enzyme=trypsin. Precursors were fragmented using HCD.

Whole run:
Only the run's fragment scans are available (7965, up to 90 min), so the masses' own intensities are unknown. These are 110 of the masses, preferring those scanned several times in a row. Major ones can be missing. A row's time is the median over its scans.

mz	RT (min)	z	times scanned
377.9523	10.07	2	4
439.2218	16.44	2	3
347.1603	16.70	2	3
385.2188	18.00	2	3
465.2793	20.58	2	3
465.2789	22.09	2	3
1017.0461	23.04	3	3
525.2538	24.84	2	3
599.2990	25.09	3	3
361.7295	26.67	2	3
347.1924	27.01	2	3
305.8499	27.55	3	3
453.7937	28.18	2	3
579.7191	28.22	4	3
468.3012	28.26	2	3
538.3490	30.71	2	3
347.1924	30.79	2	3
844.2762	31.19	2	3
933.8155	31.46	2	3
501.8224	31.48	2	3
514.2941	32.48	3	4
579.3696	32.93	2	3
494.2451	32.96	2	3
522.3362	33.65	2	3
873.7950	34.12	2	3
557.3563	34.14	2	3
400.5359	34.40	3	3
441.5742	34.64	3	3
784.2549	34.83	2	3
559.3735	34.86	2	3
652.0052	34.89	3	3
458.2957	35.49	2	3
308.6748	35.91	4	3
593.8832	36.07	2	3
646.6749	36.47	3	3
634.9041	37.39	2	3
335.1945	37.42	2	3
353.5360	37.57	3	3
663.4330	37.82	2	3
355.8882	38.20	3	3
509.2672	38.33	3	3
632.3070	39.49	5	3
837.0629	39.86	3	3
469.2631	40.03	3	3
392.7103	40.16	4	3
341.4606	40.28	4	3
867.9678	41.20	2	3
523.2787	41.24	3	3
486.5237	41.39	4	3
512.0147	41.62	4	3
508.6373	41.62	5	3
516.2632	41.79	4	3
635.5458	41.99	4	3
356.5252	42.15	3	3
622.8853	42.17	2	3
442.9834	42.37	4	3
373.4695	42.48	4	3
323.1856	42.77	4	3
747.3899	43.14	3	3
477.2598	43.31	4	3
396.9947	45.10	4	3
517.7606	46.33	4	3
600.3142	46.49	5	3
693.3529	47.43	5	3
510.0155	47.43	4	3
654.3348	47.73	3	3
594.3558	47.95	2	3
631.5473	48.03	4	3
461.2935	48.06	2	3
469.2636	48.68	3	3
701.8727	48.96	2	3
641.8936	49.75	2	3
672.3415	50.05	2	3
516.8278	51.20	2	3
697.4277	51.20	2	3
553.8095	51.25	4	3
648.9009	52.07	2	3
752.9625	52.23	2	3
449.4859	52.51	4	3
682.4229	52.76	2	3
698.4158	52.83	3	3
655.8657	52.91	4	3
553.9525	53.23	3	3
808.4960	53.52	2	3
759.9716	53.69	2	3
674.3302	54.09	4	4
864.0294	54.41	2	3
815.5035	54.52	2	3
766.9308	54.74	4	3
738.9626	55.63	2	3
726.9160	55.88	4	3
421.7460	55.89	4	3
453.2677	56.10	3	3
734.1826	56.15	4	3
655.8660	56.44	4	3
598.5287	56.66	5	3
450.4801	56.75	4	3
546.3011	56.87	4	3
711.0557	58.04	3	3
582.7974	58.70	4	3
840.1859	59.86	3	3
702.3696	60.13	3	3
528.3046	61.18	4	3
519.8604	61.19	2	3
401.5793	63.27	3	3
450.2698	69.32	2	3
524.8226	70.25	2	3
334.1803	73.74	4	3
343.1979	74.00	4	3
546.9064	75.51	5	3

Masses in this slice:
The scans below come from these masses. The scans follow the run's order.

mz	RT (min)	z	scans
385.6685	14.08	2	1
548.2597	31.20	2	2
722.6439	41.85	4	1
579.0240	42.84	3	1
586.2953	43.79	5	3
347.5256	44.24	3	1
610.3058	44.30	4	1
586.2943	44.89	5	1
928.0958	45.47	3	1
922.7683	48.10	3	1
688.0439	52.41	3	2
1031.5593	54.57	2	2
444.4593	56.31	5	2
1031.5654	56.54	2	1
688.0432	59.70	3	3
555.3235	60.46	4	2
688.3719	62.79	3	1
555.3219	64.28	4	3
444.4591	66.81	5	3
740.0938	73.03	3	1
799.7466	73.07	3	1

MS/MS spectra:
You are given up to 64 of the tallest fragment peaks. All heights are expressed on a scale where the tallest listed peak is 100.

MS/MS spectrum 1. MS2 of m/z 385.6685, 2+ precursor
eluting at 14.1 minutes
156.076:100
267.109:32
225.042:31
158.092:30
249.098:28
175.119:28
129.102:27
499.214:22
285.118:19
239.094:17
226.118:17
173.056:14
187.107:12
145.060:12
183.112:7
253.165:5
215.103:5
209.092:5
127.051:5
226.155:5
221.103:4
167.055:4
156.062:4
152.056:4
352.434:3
Peptide call: DGVDVEH - 95%
Fragment annotation: y1 (156.076), y2-H2O (267.109), y4 (499.214), y2 (285.118), b2 (173.056), internal VD-CO (187.107), a2 (145.060), internal VD (215.103)

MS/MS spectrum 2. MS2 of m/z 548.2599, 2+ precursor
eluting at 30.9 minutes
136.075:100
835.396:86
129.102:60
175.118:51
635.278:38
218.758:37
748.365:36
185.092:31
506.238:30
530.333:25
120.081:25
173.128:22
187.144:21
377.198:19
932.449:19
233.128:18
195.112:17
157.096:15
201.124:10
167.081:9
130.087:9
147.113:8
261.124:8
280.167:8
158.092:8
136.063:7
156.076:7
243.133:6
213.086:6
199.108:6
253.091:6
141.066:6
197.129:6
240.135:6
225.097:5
Peptide call: YPSLEEMAR - 99%
Fragment annotation: immonium Y (136.075), y7 (835.396), y1 (175.118), y5 (635.278), y6 (748.365), internal PS (185.092), y4 (506.238), internal SL-CO (173.128), y3 (377.198), y8 (932.449), a2 (233.128), internal PS-CO (157.096), internal SL (201.124), internal PS-H2O (167.081), b2 (261.124), y1-NH3 (158.092), internal LE (243.133)

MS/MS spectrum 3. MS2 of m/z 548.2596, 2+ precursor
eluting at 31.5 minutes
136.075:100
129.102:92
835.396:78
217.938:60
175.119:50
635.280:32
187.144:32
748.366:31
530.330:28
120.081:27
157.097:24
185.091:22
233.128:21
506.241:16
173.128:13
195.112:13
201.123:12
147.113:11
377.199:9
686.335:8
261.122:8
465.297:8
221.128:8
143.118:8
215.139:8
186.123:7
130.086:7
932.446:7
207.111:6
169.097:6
The same precursor as scan 2. The peaks in common include scan 2's b2, y1, y3, y4, y5, y6, y7 and y8.
Peptide call: YPSLEEMAR - 99%
Fragment annotation: immonium Y (136.075), y7 (835.396), y1 (175.119), y5 (635.280), y6 (748.366), internal PS-CO (157.097), internal PS (185.091), a2 (233.128), y4 (506.241), internal SL-CO (173.128), internal SL (201.123), y3 (377.199), b2 (261.122), y8 (932.446)

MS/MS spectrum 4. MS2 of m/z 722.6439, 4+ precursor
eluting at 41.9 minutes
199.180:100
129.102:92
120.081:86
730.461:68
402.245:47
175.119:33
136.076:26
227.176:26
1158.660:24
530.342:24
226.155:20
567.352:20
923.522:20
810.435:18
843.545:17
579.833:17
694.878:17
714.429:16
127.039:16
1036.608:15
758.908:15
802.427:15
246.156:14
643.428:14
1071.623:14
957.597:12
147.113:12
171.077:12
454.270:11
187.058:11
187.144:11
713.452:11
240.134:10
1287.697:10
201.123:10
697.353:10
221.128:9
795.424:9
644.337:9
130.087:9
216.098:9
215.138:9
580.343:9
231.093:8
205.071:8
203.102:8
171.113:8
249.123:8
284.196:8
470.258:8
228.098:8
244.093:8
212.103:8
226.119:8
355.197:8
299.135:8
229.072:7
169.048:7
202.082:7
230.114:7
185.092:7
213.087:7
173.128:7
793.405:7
Peptide call: LIGADPKEVIFTSGATESNNISLKGVAR - 99%
Fragment annotation: a2 (199.180), immonium F (120.081), y7 (730.461), y4 (402.245), y1 (175.119), b2 (227.176), y11 (1158.660), y5 (530.342), internal PK (226.155), internal PKEVI (567.352), b9 (923.522), y8 (843.545), y11^2 (579.833), y13^2 (694.878), b10 (1036.608), y15^2 (758.908), y16^2 (802.427), y2 (246.156), y6 (643.428), y10 (1071.623), y9 (957.597), internal PKEV (454.270), y12 (1287.697), internal IS (201.123), internal FT-CO (221.128), internal SGA (216.098), internal IG (171.113), internal FT (249.123), b3 (284.196), b5 (470.258), internal GAD (244.093), internal GAT-H2O (212.103), internal PKE (355.197), internal SN (202.082), internal GAT (230.114), internal DP-CO (185.092), internal DP (213.087), internal IS-CO (173.128), y16-H2O^2 (793.405)

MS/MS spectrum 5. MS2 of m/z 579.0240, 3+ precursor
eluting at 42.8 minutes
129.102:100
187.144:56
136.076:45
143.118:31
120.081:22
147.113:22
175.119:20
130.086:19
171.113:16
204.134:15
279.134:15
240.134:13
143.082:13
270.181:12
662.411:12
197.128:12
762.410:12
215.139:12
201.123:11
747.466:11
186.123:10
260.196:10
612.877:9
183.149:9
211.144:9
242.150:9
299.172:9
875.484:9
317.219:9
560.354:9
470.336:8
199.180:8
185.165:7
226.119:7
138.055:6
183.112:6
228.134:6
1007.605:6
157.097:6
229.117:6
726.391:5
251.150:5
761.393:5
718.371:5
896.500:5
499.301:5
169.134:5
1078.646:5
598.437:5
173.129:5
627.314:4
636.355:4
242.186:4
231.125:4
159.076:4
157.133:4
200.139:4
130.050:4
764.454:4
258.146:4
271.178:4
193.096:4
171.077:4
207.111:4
Peptide call: AAVGIVAGGGRIDKPLLK - 99%
Fragment annotation: y1-H2O (129.102), y3^2 (187.144), y1 (147.113), y1-NH3 (130.086), b2 (143.082), internal VGI (270.181), y13^2 (662.411), y15^2 (747.466), y2 (260.196), y12^2 (612.877), b3 (242.150), b4 (299.172), y4 (470.336), internal AVG (228.134), y5 (598.437), y2-H2O (242.186), a4 (271.178)

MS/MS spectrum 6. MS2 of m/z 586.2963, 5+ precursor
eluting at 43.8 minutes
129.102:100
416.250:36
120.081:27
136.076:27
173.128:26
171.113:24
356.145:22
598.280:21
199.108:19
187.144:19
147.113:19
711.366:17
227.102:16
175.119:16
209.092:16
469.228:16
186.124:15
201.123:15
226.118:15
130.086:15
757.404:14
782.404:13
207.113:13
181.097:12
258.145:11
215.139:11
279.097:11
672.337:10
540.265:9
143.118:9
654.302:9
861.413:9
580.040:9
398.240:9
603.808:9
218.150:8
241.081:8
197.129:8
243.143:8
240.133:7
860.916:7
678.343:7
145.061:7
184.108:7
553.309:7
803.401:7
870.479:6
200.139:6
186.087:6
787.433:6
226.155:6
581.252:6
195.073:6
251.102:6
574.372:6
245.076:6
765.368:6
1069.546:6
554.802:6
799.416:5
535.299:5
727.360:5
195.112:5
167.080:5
Peptide call: NKPEELANPTLDYVHHGNVM[Oxidation]VHPTAK - 99%
Fragment annotation: y1-H2O (129.102), y4 (416.250), immonium Y (136.076), internal PEE (356.145), b5 (598.280), y1 (147.113), b6 (711.366), internal PEEL (469.228), y2-NH3 (201.123), b2-NH3 (226.118), y1-NH3 (130.086), b7 (782.404), y12^2 (672.337), internal PEELA (540.265), y15^2 isotope (861.413), y4-H2O (398.240), y11^2 (603.808), y2 (218.150), b2 (243.143), y15^2 (860.916), y5 (553.309), y14^2 (803.401), y2-H2O (200.139), b5-NH3 (581.252), y10 (1069.546), y7 (799.416), y5-H2O (535.299)

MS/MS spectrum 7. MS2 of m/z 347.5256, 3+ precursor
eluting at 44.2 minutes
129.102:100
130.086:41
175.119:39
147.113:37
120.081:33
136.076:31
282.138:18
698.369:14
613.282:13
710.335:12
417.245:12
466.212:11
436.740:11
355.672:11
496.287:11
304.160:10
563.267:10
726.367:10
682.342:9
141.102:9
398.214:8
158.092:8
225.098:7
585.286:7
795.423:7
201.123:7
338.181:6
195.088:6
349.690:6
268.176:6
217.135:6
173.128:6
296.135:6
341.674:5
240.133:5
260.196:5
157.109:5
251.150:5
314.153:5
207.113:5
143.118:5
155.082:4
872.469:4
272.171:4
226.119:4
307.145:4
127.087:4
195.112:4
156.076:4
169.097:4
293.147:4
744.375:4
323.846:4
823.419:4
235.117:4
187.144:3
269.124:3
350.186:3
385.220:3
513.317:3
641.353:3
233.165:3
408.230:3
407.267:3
Peptide call: unknown

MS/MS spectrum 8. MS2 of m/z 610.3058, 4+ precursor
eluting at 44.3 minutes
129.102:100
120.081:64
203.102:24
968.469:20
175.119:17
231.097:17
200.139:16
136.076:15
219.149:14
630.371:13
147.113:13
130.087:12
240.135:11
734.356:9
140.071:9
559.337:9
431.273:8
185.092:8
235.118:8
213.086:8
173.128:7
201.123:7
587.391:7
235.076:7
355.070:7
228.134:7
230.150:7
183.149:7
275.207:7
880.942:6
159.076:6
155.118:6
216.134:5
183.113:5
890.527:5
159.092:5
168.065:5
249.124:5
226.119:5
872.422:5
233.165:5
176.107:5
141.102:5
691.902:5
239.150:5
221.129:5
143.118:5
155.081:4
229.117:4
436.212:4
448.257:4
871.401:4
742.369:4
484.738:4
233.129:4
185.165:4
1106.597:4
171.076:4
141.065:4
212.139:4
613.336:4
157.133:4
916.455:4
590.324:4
Peptide call: TEFTKAPYQEHTDFLAQKQR - 90%
Fragment annotation: immonium F (120.081), a2 (203.102), y1 (175.119), b2 (231.097), immonium Y (136.076), y5 (630.371), y4 (559.337), y3 (431.273), b2-H2O (213.086), y14^2 (880.942), y7 (890.527), y14-NH3^2 (872.422), internal FTKA (448.257), y12-NH3^2 (742.369), y9 (1106.597), y5-NH3 (613.336), y15^2 (916.455)

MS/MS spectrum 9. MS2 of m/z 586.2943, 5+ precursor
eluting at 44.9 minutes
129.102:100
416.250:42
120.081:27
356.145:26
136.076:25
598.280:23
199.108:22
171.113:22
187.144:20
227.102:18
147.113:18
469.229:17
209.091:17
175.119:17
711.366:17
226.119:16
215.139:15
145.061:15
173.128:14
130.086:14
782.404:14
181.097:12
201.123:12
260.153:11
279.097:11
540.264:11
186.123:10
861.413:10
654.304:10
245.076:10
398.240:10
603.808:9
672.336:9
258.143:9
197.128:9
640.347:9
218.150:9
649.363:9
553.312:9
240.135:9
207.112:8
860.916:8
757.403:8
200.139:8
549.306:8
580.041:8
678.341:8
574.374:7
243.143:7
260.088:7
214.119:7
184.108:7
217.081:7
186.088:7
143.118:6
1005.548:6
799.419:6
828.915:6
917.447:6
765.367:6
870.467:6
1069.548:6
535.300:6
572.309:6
The same precursor as scan 6. The peaks in common include scan 6's y2, y4, y5, y7, y10, y11^2, y12^2 and y15^2.
Peptide call: NKPEELANPTLDYVHHGNVM[Oxidation]VHPTAK - 99%
Fragment annotation: y1-H2O (129.102), y4 (416.250), internal PEE (356.145), immonium Y (136.076), b5 (598.280), y1 (147.113), internal PEEL (469.229), b6 (711.366), b2-NH3 (226.119), y1-NH3 (130.086), b7 (782.404), y2-NH3 (201.123), internal PEELA (540.264), y15^2 isotope (861.413), y4-H2O (398.240), y11^2 (603.808), y12^2 (672.336), y2 (218.150), y5 (553.312), y15^2 (860.916), y2-H2O (200.139), b2 (243.143), y10-CH4SO (1005.548), y7 (799.419), y15-CH4SO^2 (828.915), y16^2 (917.447), b7-NH3 (765.367), y10 (1069.548), y5-H2O (535.300)

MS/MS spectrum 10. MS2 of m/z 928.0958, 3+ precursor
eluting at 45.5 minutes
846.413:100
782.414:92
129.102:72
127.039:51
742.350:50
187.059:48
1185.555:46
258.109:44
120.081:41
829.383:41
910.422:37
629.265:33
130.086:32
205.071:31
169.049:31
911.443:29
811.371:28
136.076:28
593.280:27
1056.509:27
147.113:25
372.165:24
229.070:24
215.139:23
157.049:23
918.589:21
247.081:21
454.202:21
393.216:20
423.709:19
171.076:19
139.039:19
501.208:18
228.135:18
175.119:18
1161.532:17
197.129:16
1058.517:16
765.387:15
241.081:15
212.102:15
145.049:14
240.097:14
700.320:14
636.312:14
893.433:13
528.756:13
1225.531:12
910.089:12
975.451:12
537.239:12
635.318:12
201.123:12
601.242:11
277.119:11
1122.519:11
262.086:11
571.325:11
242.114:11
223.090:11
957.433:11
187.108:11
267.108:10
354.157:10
Peptide call: AYHEQLSVQEITSACFEPNNQM[+15.9949]VK - 90%
Fragment annotation: y7 (846.413), y7-CH4SO (782.414), y1-H2O (129.102), b6 (742.350), b10 (1185.555), internal EQ (258.109), immonium F (120.081), b7 (829.383), b5 (629.265), y1-NH3 (130.086), b7-H2O (811.371), immonium Y (136.076), b10^2 (593.280), b9 (1056.509), y1 (147.113), b3 (372.165), internal IT (215.139), internal PNNQ (454.202), y3 (393.216), y7^2 (423.709), b4 (501.208), internal VQ (228.135), y10-CH4SO (1161.532), internal IT-H2O (197.129), y9-CH4SO (1058.517), internal PN (212.102), internal EQ-H2O (240.097), b9^2 (528.756), y10 (1225.531), y8 (975.451), y5 (635.318), internal LS (201.123), internal PNNQM[+15.9949] (601.242), internal FE (277.119), y9 (1122.519), internal SAC (262.086), y8-H2O (957.433), internal SV (187.108), internal HE (267.108), b3-H2O (354.157)

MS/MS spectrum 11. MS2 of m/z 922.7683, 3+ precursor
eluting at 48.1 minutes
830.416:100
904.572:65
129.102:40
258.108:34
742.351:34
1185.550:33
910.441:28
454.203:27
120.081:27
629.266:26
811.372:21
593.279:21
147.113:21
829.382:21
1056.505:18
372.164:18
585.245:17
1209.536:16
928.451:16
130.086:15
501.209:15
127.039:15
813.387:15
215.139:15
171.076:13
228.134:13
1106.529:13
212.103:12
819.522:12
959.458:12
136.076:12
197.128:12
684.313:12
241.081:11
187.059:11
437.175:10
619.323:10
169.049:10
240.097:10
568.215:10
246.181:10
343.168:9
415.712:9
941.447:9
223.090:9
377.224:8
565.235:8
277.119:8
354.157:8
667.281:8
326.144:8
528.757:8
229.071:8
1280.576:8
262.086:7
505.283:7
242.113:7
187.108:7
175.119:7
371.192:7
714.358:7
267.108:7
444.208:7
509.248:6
Against scan 10, the neutral mass is about 15.98 Da lighter. Shared peaks include that scan's b5, b6, b7, b9, b9^2, b10, b10^2 and y1. Shifted by that mass, divided by the ion's charge: scan 10's y3 to 377.224, y5 to 619.323, y7 to 830.416, y7^2 to 415.712, y8 to 959.458.
Peptide call: AYHEQLSVQEITSACFEPNNQMVK - 90%
Fragment annotation: y7 (830.416), y1-H2O (129.102), internal EQ (258.108), b6 (742.351), b10 (1185.550), b8-H2O (910.441), internal PNNQ (454.203), immonium F (120.081), b5 (629.266), b7-H2O (811.372), b10^2 (593.279), y1 (147.113), b7 (829.382), b9 (1056.505), b3 (372.164), internal PNNQM (585.245), y10 (1209.536), b8 (928.451), y1-NH3 (130.086), b4 (501.209), y7-NH3 (813.387), internal IT (215.139), internal VQ (228.134), y9 (1106.529), internal PN (212.103), y8 (959.458), immonium Y (136.076), internal IT-H2O (197.128), y12^2 (684.313), y5 (619.323), internal EQ-H2O (240.097), y2 (246.181), y7^2 (415.712), y8-H2O (941.447), y3 (377.224), internal FE (277.119), b3-H2O (354.157), internal PNN (326.144), b9^2 (528.757), y11 (1280.576), internal SAC (262.086), y4 (505.283), internal SV (187.108), internal EQL (371.192), a6 (714.358), internal HE (267.108), internal SVQE (444.208)

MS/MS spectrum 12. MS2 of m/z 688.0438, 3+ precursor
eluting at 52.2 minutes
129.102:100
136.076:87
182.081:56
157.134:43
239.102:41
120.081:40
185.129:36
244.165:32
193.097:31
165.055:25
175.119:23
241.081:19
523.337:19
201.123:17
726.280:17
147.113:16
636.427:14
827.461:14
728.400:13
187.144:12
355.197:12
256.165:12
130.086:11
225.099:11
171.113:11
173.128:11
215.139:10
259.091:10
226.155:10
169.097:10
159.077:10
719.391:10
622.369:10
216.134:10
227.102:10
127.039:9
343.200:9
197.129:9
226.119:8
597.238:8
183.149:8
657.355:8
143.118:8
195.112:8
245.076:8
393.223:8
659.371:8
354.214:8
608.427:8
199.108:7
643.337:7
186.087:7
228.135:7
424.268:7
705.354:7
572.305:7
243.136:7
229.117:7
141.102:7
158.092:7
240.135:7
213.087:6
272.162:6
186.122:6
Peptide call: AIASKADAVKDINASLAALGY - 90%
Fragment annotation: immonium Y (136.076), y1 (182.081), a2 (157.134), y2 (239.102), b2 (185.129), b9 (827.461), b8 (728.400), b3 (256.165), b15-H2O^2 (719.391), b4 (343.200), b7 (657.355), internal IAS (272.162)

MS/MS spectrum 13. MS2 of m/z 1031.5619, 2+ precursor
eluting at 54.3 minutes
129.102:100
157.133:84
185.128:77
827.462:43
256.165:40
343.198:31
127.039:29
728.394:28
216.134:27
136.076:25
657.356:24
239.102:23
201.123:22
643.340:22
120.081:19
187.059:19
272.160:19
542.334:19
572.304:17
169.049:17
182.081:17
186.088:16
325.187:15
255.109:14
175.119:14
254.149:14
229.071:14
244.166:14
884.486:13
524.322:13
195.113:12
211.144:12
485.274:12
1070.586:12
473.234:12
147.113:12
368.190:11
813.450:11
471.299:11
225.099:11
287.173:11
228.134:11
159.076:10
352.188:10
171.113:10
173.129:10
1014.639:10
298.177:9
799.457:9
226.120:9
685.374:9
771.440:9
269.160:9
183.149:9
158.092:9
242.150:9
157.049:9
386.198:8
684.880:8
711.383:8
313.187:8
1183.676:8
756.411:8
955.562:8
Same neutral mass as scan 12, at another charge, but 2 min later. The peaks in common include that scan's b2, b3, b4, b7, b8, b9, y1 and y2.
Peptide call: AIASKADAVKDINASLAALGY - 99%
Fragment annotation: a2 (157.133), b2 (185.128), b9 (827.462), b3 (256.165), b4 (343.198), b8 (728.394), internal SK (216.134), immonium Y (136.076), b7 (657.356), y2 (239.102), internal SL (201.123), internal IAS (272.160), b6 (542.334), y1 (182.081), internal NA (186.088), b4-H2O (325.187), internal IAS-H2O (254.149), b6-H2O (524.322), b11 (1070.586), b5 (471.299), internal ASK (287.173), internal IN (228.134), internal AS (159.076), y3 (352.188), internal AV (171.113), internal SL-CO (173.129), internal ASK-H2O (269.160), internal NA-CO (158.092), internal ALG (242.150), b14^2 (684.880), internal AALG (313.187), b12 (1183.676), b10 (955.562)

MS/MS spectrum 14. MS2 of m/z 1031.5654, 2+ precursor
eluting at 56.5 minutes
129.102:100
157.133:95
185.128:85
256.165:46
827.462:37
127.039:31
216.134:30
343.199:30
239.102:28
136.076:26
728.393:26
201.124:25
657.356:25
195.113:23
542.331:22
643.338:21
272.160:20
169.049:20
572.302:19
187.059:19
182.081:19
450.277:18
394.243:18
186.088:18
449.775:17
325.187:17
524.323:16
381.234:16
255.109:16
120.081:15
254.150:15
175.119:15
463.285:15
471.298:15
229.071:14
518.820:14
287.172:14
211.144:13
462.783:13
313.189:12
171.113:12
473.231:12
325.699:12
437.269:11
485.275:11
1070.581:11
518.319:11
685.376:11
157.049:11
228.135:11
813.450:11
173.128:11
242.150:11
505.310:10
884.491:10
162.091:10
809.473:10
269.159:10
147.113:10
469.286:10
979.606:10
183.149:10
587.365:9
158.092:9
The same neutral mass as scan 12, in a different charge state, but 4 min later. Shared peaks include that scan's b2, b3, b4, b7, b8, b9, y1 and y2.
Peptide call: AIASKADAVKDINASLAALGY - 99%
Fragment annotation: a2 (157.133), b2 (185.128), b3 (256.165), b9 (827.462), b4 (343.199), y2 (239.102), immonium Y (136.076), b8 (728.393), b7 (657.356), b6 (542.331), internal IAS (272.160), y1 (182.081), b4-H2O (325.187), b6-H2O (524.323), internal IAS-H2O (254.150), internal ASK (287.172), internal AALG (313.189), b11 (1070.581), internal ALG (242.150), internal ASK-H2O (269.159)

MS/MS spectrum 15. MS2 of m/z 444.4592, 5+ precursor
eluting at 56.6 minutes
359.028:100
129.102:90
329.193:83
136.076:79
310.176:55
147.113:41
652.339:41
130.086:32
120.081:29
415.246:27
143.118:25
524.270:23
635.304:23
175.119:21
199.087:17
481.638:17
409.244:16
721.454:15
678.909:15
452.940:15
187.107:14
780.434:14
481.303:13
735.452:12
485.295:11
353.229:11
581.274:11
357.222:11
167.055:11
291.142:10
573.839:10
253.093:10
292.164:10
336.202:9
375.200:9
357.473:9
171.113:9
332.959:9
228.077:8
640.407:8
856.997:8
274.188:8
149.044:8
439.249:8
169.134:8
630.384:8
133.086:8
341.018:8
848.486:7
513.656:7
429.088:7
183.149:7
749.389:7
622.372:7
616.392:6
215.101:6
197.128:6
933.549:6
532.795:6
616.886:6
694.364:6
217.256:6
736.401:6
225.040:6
Peptide call: PPVRPSDKPLRLPLQDVYK - 99%
Fragment annotation: y1-H2O (129.102), immonium Y (136.076), y2 (310.176), y1 (147.113), y5 (652.339), y1-NH3 (130.086), b11^3 (415.246), y4 (524.270), y5-NH3 (635.304), y3 (409.244), b12^2 (678.909), b12^3 (452.940), y12^2 (735.452), b13^3 (485.295), internal PVR (353.229), y2-H2O (292.164), b7^2 (375.200), b8^2 (439.249), b7 (749.389), b11^2 (622.372)

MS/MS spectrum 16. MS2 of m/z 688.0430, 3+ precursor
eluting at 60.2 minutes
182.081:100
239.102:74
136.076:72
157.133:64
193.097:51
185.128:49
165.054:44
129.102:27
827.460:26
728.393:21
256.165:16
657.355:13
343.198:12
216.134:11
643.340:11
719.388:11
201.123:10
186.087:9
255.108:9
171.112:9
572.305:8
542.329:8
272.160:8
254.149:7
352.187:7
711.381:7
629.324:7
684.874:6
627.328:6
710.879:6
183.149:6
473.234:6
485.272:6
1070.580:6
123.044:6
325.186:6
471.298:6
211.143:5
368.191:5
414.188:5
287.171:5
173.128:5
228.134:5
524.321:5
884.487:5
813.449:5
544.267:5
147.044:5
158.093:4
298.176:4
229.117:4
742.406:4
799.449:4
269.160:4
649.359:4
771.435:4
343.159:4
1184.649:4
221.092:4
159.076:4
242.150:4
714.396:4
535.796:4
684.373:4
Same neutral mass as scan 13, at another charge, but 6 min later. Shared peaks include that scan's b7, b8, b9, b11, b14^2, y1, y2 and y3.
Peptide call: AIASKADAVKDINASLAALGY - 99%
Fragment annotation: y1 (182.081), y2 (239.102), immonium Y (136.076), a2 (157.133), b2 (185.128), b9 (827.460), b8 (728.393), b3 (256.165), b7 (657.355), b4 (343.198), internal SK (216.134), b15-H2O^2 (719.388), internal SL (201.123), internal NA (186.087), internal AV (171.112), b6 (542.329), internal IAS (272.160), internal IAS-H2O (254.149), y3 (352.187), b14^2 (684.874), b11 (1070.580), b4-H2O (325.186), internal ASK (287.171), internal SL-CO (173.128), internal IN (228.134), b6-H2O (524.321), internal NA-CO (158.093), internal DI (229.117), internal ASK-H2O (269.160), b13^2 (649.359), internal DIN (343.159), y2-H2O (221.092), internal AS (159.076), internal ALG (242.150), b11^2 (535.796)

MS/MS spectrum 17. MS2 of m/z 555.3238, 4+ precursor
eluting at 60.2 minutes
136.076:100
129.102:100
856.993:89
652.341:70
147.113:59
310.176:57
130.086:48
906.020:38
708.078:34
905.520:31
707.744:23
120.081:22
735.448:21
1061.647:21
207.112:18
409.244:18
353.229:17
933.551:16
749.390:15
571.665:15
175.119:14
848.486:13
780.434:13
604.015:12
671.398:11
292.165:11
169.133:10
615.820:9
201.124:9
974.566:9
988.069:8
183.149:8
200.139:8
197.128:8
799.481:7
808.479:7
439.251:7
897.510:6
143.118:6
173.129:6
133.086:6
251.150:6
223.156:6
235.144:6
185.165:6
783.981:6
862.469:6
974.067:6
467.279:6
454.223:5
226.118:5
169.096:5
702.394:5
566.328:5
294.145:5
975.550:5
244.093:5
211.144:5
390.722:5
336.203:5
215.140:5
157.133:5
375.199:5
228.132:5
Same neutral mass as scan 15, in a different charge state, but 4 min later. Recurring here: that scan's b7, b7^2, b8^2, y1, y2, y3 and y12^2.
Peptide call: PPVRPSDKPLRLPLQDVYK - 99%
Fragment annotation: immonium Y (136.076), y1-H2O (129.102), internal PVRPSD (652.341), y1 (147.113), y2 (310.176), y1-NH3 (130.086), b16^2 isotope (906.020), y18^3 isotope (708.078), b16^2 (905.520), y18^3 (707.744), y12^2 (735.448), y3 (409.244), internal PVR (353.229), b7 (749.390), b16^3 (604.015), y11^2 (671.398), y2-H2O (292.165), internal PV-CO (169.133), internal PL-CO (183.149), internal PV (197.128), b8^2 (439.251), b14^2 (783.981), y7 (862.469), y9^2 (566.328), y8 (975.550), internal QD (244.093), internal PL (211.144), b7^2 (375.199)

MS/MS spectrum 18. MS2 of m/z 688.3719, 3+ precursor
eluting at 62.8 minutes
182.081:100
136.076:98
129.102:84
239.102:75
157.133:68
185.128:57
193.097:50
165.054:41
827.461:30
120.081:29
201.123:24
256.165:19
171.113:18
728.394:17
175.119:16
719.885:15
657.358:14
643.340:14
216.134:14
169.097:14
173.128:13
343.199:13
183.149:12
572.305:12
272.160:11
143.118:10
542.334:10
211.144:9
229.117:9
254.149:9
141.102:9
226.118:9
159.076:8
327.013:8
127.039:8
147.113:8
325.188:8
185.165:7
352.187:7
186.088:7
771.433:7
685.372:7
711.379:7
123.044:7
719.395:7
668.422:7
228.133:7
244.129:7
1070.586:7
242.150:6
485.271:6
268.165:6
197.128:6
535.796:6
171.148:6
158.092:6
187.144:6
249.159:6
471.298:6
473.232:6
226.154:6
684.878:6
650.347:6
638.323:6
Against scan 14, the neutral mass is about 0.98 Da heavier. Recurring here: that scan's b4, b6, b7, b8, b9, b11, y1 and y2.
Peptide call: AIASKADAVKDIN[Deamidated]ASLAALGY - 85%
Fragment annotation: y1 (182.081), immonium Y (136.076), y2 (239.102), a2 (157.133), b2 (185.128), b9 (827.461), internal SL (201.123), b3 (256.165), internal AV (171.113), b8 (728.394), b15-H2O^2 (719.885), b7 (657.358), internal SK (216.134), internal SL-CO (173.128), b4 (343.199), internal IAS (272.160), internal AV-CO (143.118), b6 (542.334), internal DI (229.117), internal IAS-H2O (254.149), internal AS (159.076), b4-H2O (325.188), y3 (352.187), b14^2 (685.372), internal KD (244.129), b11 (1070.586), internal ALG (242.150), b11^2 (535.796), b5 (471.298)

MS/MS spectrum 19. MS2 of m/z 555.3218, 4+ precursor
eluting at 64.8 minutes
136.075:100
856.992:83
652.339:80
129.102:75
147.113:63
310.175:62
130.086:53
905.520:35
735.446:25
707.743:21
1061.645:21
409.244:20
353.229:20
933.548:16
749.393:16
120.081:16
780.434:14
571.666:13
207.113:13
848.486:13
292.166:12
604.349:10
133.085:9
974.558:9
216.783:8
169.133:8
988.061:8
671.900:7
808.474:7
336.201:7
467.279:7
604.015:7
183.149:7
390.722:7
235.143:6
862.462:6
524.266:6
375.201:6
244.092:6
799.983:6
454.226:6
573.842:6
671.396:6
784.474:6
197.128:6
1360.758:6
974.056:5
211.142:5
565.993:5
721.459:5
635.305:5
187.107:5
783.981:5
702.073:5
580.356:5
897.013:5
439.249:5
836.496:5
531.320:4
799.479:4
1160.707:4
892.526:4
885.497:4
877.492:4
Same neutral mass as scan 15, in a different charge state, but 8 min later. Shared peaks include scan 15's b7, b7^2, b8^2, y1, y2, y3, y4 and y12^2.
Peptide call: PPVRPSDKPLRLPLQDVYK - 99%
Fragment annotation: immonium Y (136.075), internal PVRPSD (652.339), y1-H2O (129.102), y1 (147.113), y2 (310.175), y1-NH3 (130.086), b16^2 (905.520), y12^2 (735.446), y18^3 (707.743), y3 (409.244), internal PVR (353.229), b7 (749.393), y2-H2O (292.166), b16^3 isotope (604.349), internal PV-CO (169.133), y11^2 isotope (671.900), b16^3 (604.015), internal PL-CO (183.149), y7 (862.462), y4 (524.266), b7^2 (375.201), internal QD (244.092), internal PLQD (454.226), y11^2 (671.396), internal PV (197.128), internal PL (211.142), y5-NH3 (635.305), b14^2 (783.981), b16-NH3^2 (897.013), b8^2 (439.249), b8 (877.492)

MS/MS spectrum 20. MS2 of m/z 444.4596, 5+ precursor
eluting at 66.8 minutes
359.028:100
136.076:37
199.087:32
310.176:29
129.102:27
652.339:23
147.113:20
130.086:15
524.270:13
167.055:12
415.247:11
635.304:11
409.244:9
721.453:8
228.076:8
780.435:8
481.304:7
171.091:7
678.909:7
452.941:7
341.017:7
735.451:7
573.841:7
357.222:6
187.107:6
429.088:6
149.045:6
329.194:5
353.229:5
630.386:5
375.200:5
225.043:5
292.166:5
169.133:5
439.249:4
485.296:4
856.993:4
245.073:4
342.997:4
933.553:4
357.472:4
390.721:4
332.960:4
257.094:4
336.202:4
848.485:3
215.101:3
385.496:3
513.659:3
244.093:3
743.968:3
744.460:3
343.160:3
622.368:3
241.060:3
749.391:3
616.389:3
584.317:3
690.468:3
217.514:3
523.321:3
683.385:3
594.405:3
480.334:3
Same precursor as scan 15, but 10 min later. The peaks in common include that scan's b12^2, b12^3, b13^3, y1, y2, y3, y4 and y12^2.
Peptide call: PPVRPSDKPLRLPLQDVYK - 99%
Fragment annotation: immonium Y (136.076), y2 (310.176), y1-H2O (129.102), internal PVRPSD (652.339), y1 (147.113), y1-NH3 (130.086), y4 (524.270), b11^3 (415.247), y5-NH3 (635.304), y3 (409.244), b12^2 (678.909), b12^3 (452.941), y12^2 (735.451), internal PVR (353.229), b7^2 (375.200), y2-H2O (292.166), b8^2 (439.249), b13^3 (485.296), internal QDV (343.160), b11^2 (622.368), b7 (749.391), internal PLRLPL (690.468)

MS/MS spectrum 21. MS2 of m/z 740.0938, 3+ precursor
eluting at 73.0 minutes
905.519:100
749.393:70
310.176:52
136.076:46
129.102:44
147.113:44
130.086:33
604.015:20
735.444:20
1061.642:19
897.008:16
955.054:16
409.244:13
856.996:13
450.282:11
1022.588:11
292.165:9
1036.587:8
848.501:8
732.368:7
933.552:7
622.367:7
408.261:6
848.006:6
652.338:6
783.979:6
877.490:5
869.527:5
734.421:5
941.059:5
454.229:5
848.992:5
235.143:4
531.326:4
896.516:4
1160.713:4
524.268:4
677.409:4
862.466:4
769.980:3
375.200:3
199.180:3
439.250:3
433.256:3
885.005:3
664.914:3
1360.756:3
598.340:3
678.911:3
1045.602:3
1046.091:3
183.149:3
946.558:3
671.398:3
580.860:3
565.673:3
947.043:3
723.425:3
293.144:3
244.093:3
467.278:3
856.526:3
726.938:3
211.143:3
Same neutral mass as scan 15, in a different charge state, but 16 min later. Recurring here: scan 15's b8^2, b11^2, b12^2, y1, y2, y3, y4 and y12^2.
Peptide call: PPVRPSDKPLRLPLQDVYK - 99%
Fragment annotation: b16^2 (905.519), b7 (749.393), y2 (310.176), immonium Y (136.076), y1-H2O (129.102), y1 (147.113), y1-NH3 (130.086), y12^2 (735.444), b16-NH3^2 (897.008), b17^2 (955.054), y3 (409.244), b4 (450.282), y2-H2O (292.165), b18^2 (1036.587), b15^2 isotope (848.501), b7-NH3 (732.368), b11^2 (622.367), b15^2 (848.006), internal PVRPSD (652.338), b14^2 (783.979), b8 (877.490), prec-NH3^3 (734.421), internal PLQD (454.229), b16-H2O^2 (896.516), y4 (524.268), y7 (862.466), b7^2 (375.200), b8^2 (439.250), b4-NH3 (433.256), y15^2 (885.005), b12^2 (678.911), internal PL-CO (183.149), y11^2 (671.398), internal QD (244.093), y12-NH3^2 (726.938), internal PL (211.143)

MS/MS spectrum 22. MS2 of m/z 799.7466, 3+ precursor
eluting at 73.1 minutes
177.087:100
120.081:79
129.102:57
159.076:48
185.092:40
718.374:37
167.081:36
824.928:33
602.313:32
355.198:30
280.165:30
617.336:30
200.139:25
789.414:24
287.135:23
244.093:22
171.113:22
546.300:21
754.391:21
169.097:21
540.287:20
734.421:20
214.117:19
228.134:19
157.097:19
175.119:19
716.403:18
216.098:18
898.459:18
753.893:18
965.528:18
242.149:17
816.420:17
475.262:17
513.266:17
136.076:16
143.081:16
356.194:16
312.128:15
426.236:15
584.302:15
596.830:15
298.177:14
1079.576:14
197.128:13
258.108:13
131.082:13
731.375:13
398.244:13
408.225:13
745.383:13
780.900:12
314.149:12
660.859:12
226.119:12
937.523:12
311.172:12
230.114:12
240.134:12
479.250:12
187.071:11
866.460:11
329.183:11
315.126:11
Peptide call: RGAKNNGPAVNIQDAAAFPSLGASA - 90%
Fragment annotation: y2 (177.087), immonium F (120.081), y2-H2O (159.076), internal PS (185.092), b14^2 (718.374), internal PS-H2O (167.081), b17^2 (824.928), y7 (602.313), internal PSLG (355.198), internal PSL-H2O (280.165), internal AK (200.139), b16^2 (789.414), y4-H2O (287.135), internal QD (244.093), internal AV (171.113), b15^2 isotope (754.391), internal PA (169.097), b11^2 (540.287), internal VN (214.117), internal NI (228.134), internal PS-CO (157.097), internal GAS (216.098), b18^2 (898.459), b15^2 (753.893), b10 (965.528), internal IQ (242.149), b17-NH3^2 (816.420), internal PSLGAS (513.266), internal AA (143.081), internal NIQ (356.194), internal PSLGA (426.236), y7-H2O (584.302), b12^2 (596.830), internal PSL (298.177), b11 (1079.576), internal DAA (258.108), y8-H2O (731.375), b15-NH3^2 (745.383), b16-NH3^2 (780.900), b13^2 (660.859), internal GPA (226.119), y3-H2O (230.114), internal DA (187.071), b9 (866.460), internal SLGA (329.183)

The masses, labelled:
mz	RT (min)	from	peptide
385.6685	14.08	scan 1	DGVDVEH
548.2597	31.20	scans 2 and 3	YPSLEEMAR
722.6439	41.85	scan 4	LIGADPKEVIFTSGATESNNISLKGVAR
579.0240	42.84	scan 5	AAVGIVAGGGRIDKPLLK
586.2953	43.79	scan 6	NKPEELANPTLDYVHHGNVM[Oxidation]VHPTAK
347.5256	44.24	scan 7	unlabelled
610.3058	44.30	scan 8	TEFTKAPYQEHTDFLAQKQR
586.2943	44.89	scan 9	NKPEELANPTLDYVHHGNVM[Oxidation]VHPTAK
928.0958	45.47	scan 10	AYHEQLSVQEITSACFEPNNQM[+15.9949]VK
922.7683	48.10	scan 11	AYHEQLSVQEITSACFEPNNQMVK
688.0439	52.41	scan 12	AIASKADAVKDINASLAALGY
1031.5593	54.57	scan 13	AIASKADAVKDINASLAALGY
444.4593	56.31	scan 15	PPVRPSDKPLRLPLQDVYK
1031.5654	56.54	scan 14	AIASKADAVKDINASLAALGY
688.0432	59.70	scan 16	AIASKADAVKDINASLAALGY
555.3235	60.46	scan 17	PPVRPSDKPLRLPLQDVYK
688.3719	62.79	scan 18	AIASKADAVKDIN[Deamidated]ASLAALGY
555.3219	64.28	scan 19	PPVRPSDKPLRLPLQDVYK
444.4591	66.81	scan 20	PPVRPSDKPLRLPLQDVYK
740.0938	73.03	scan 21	PPVRPSDKPLRLPLQDVYK
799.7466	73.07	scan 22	RGAKNNGPAVNIQDAAAFPSLGASA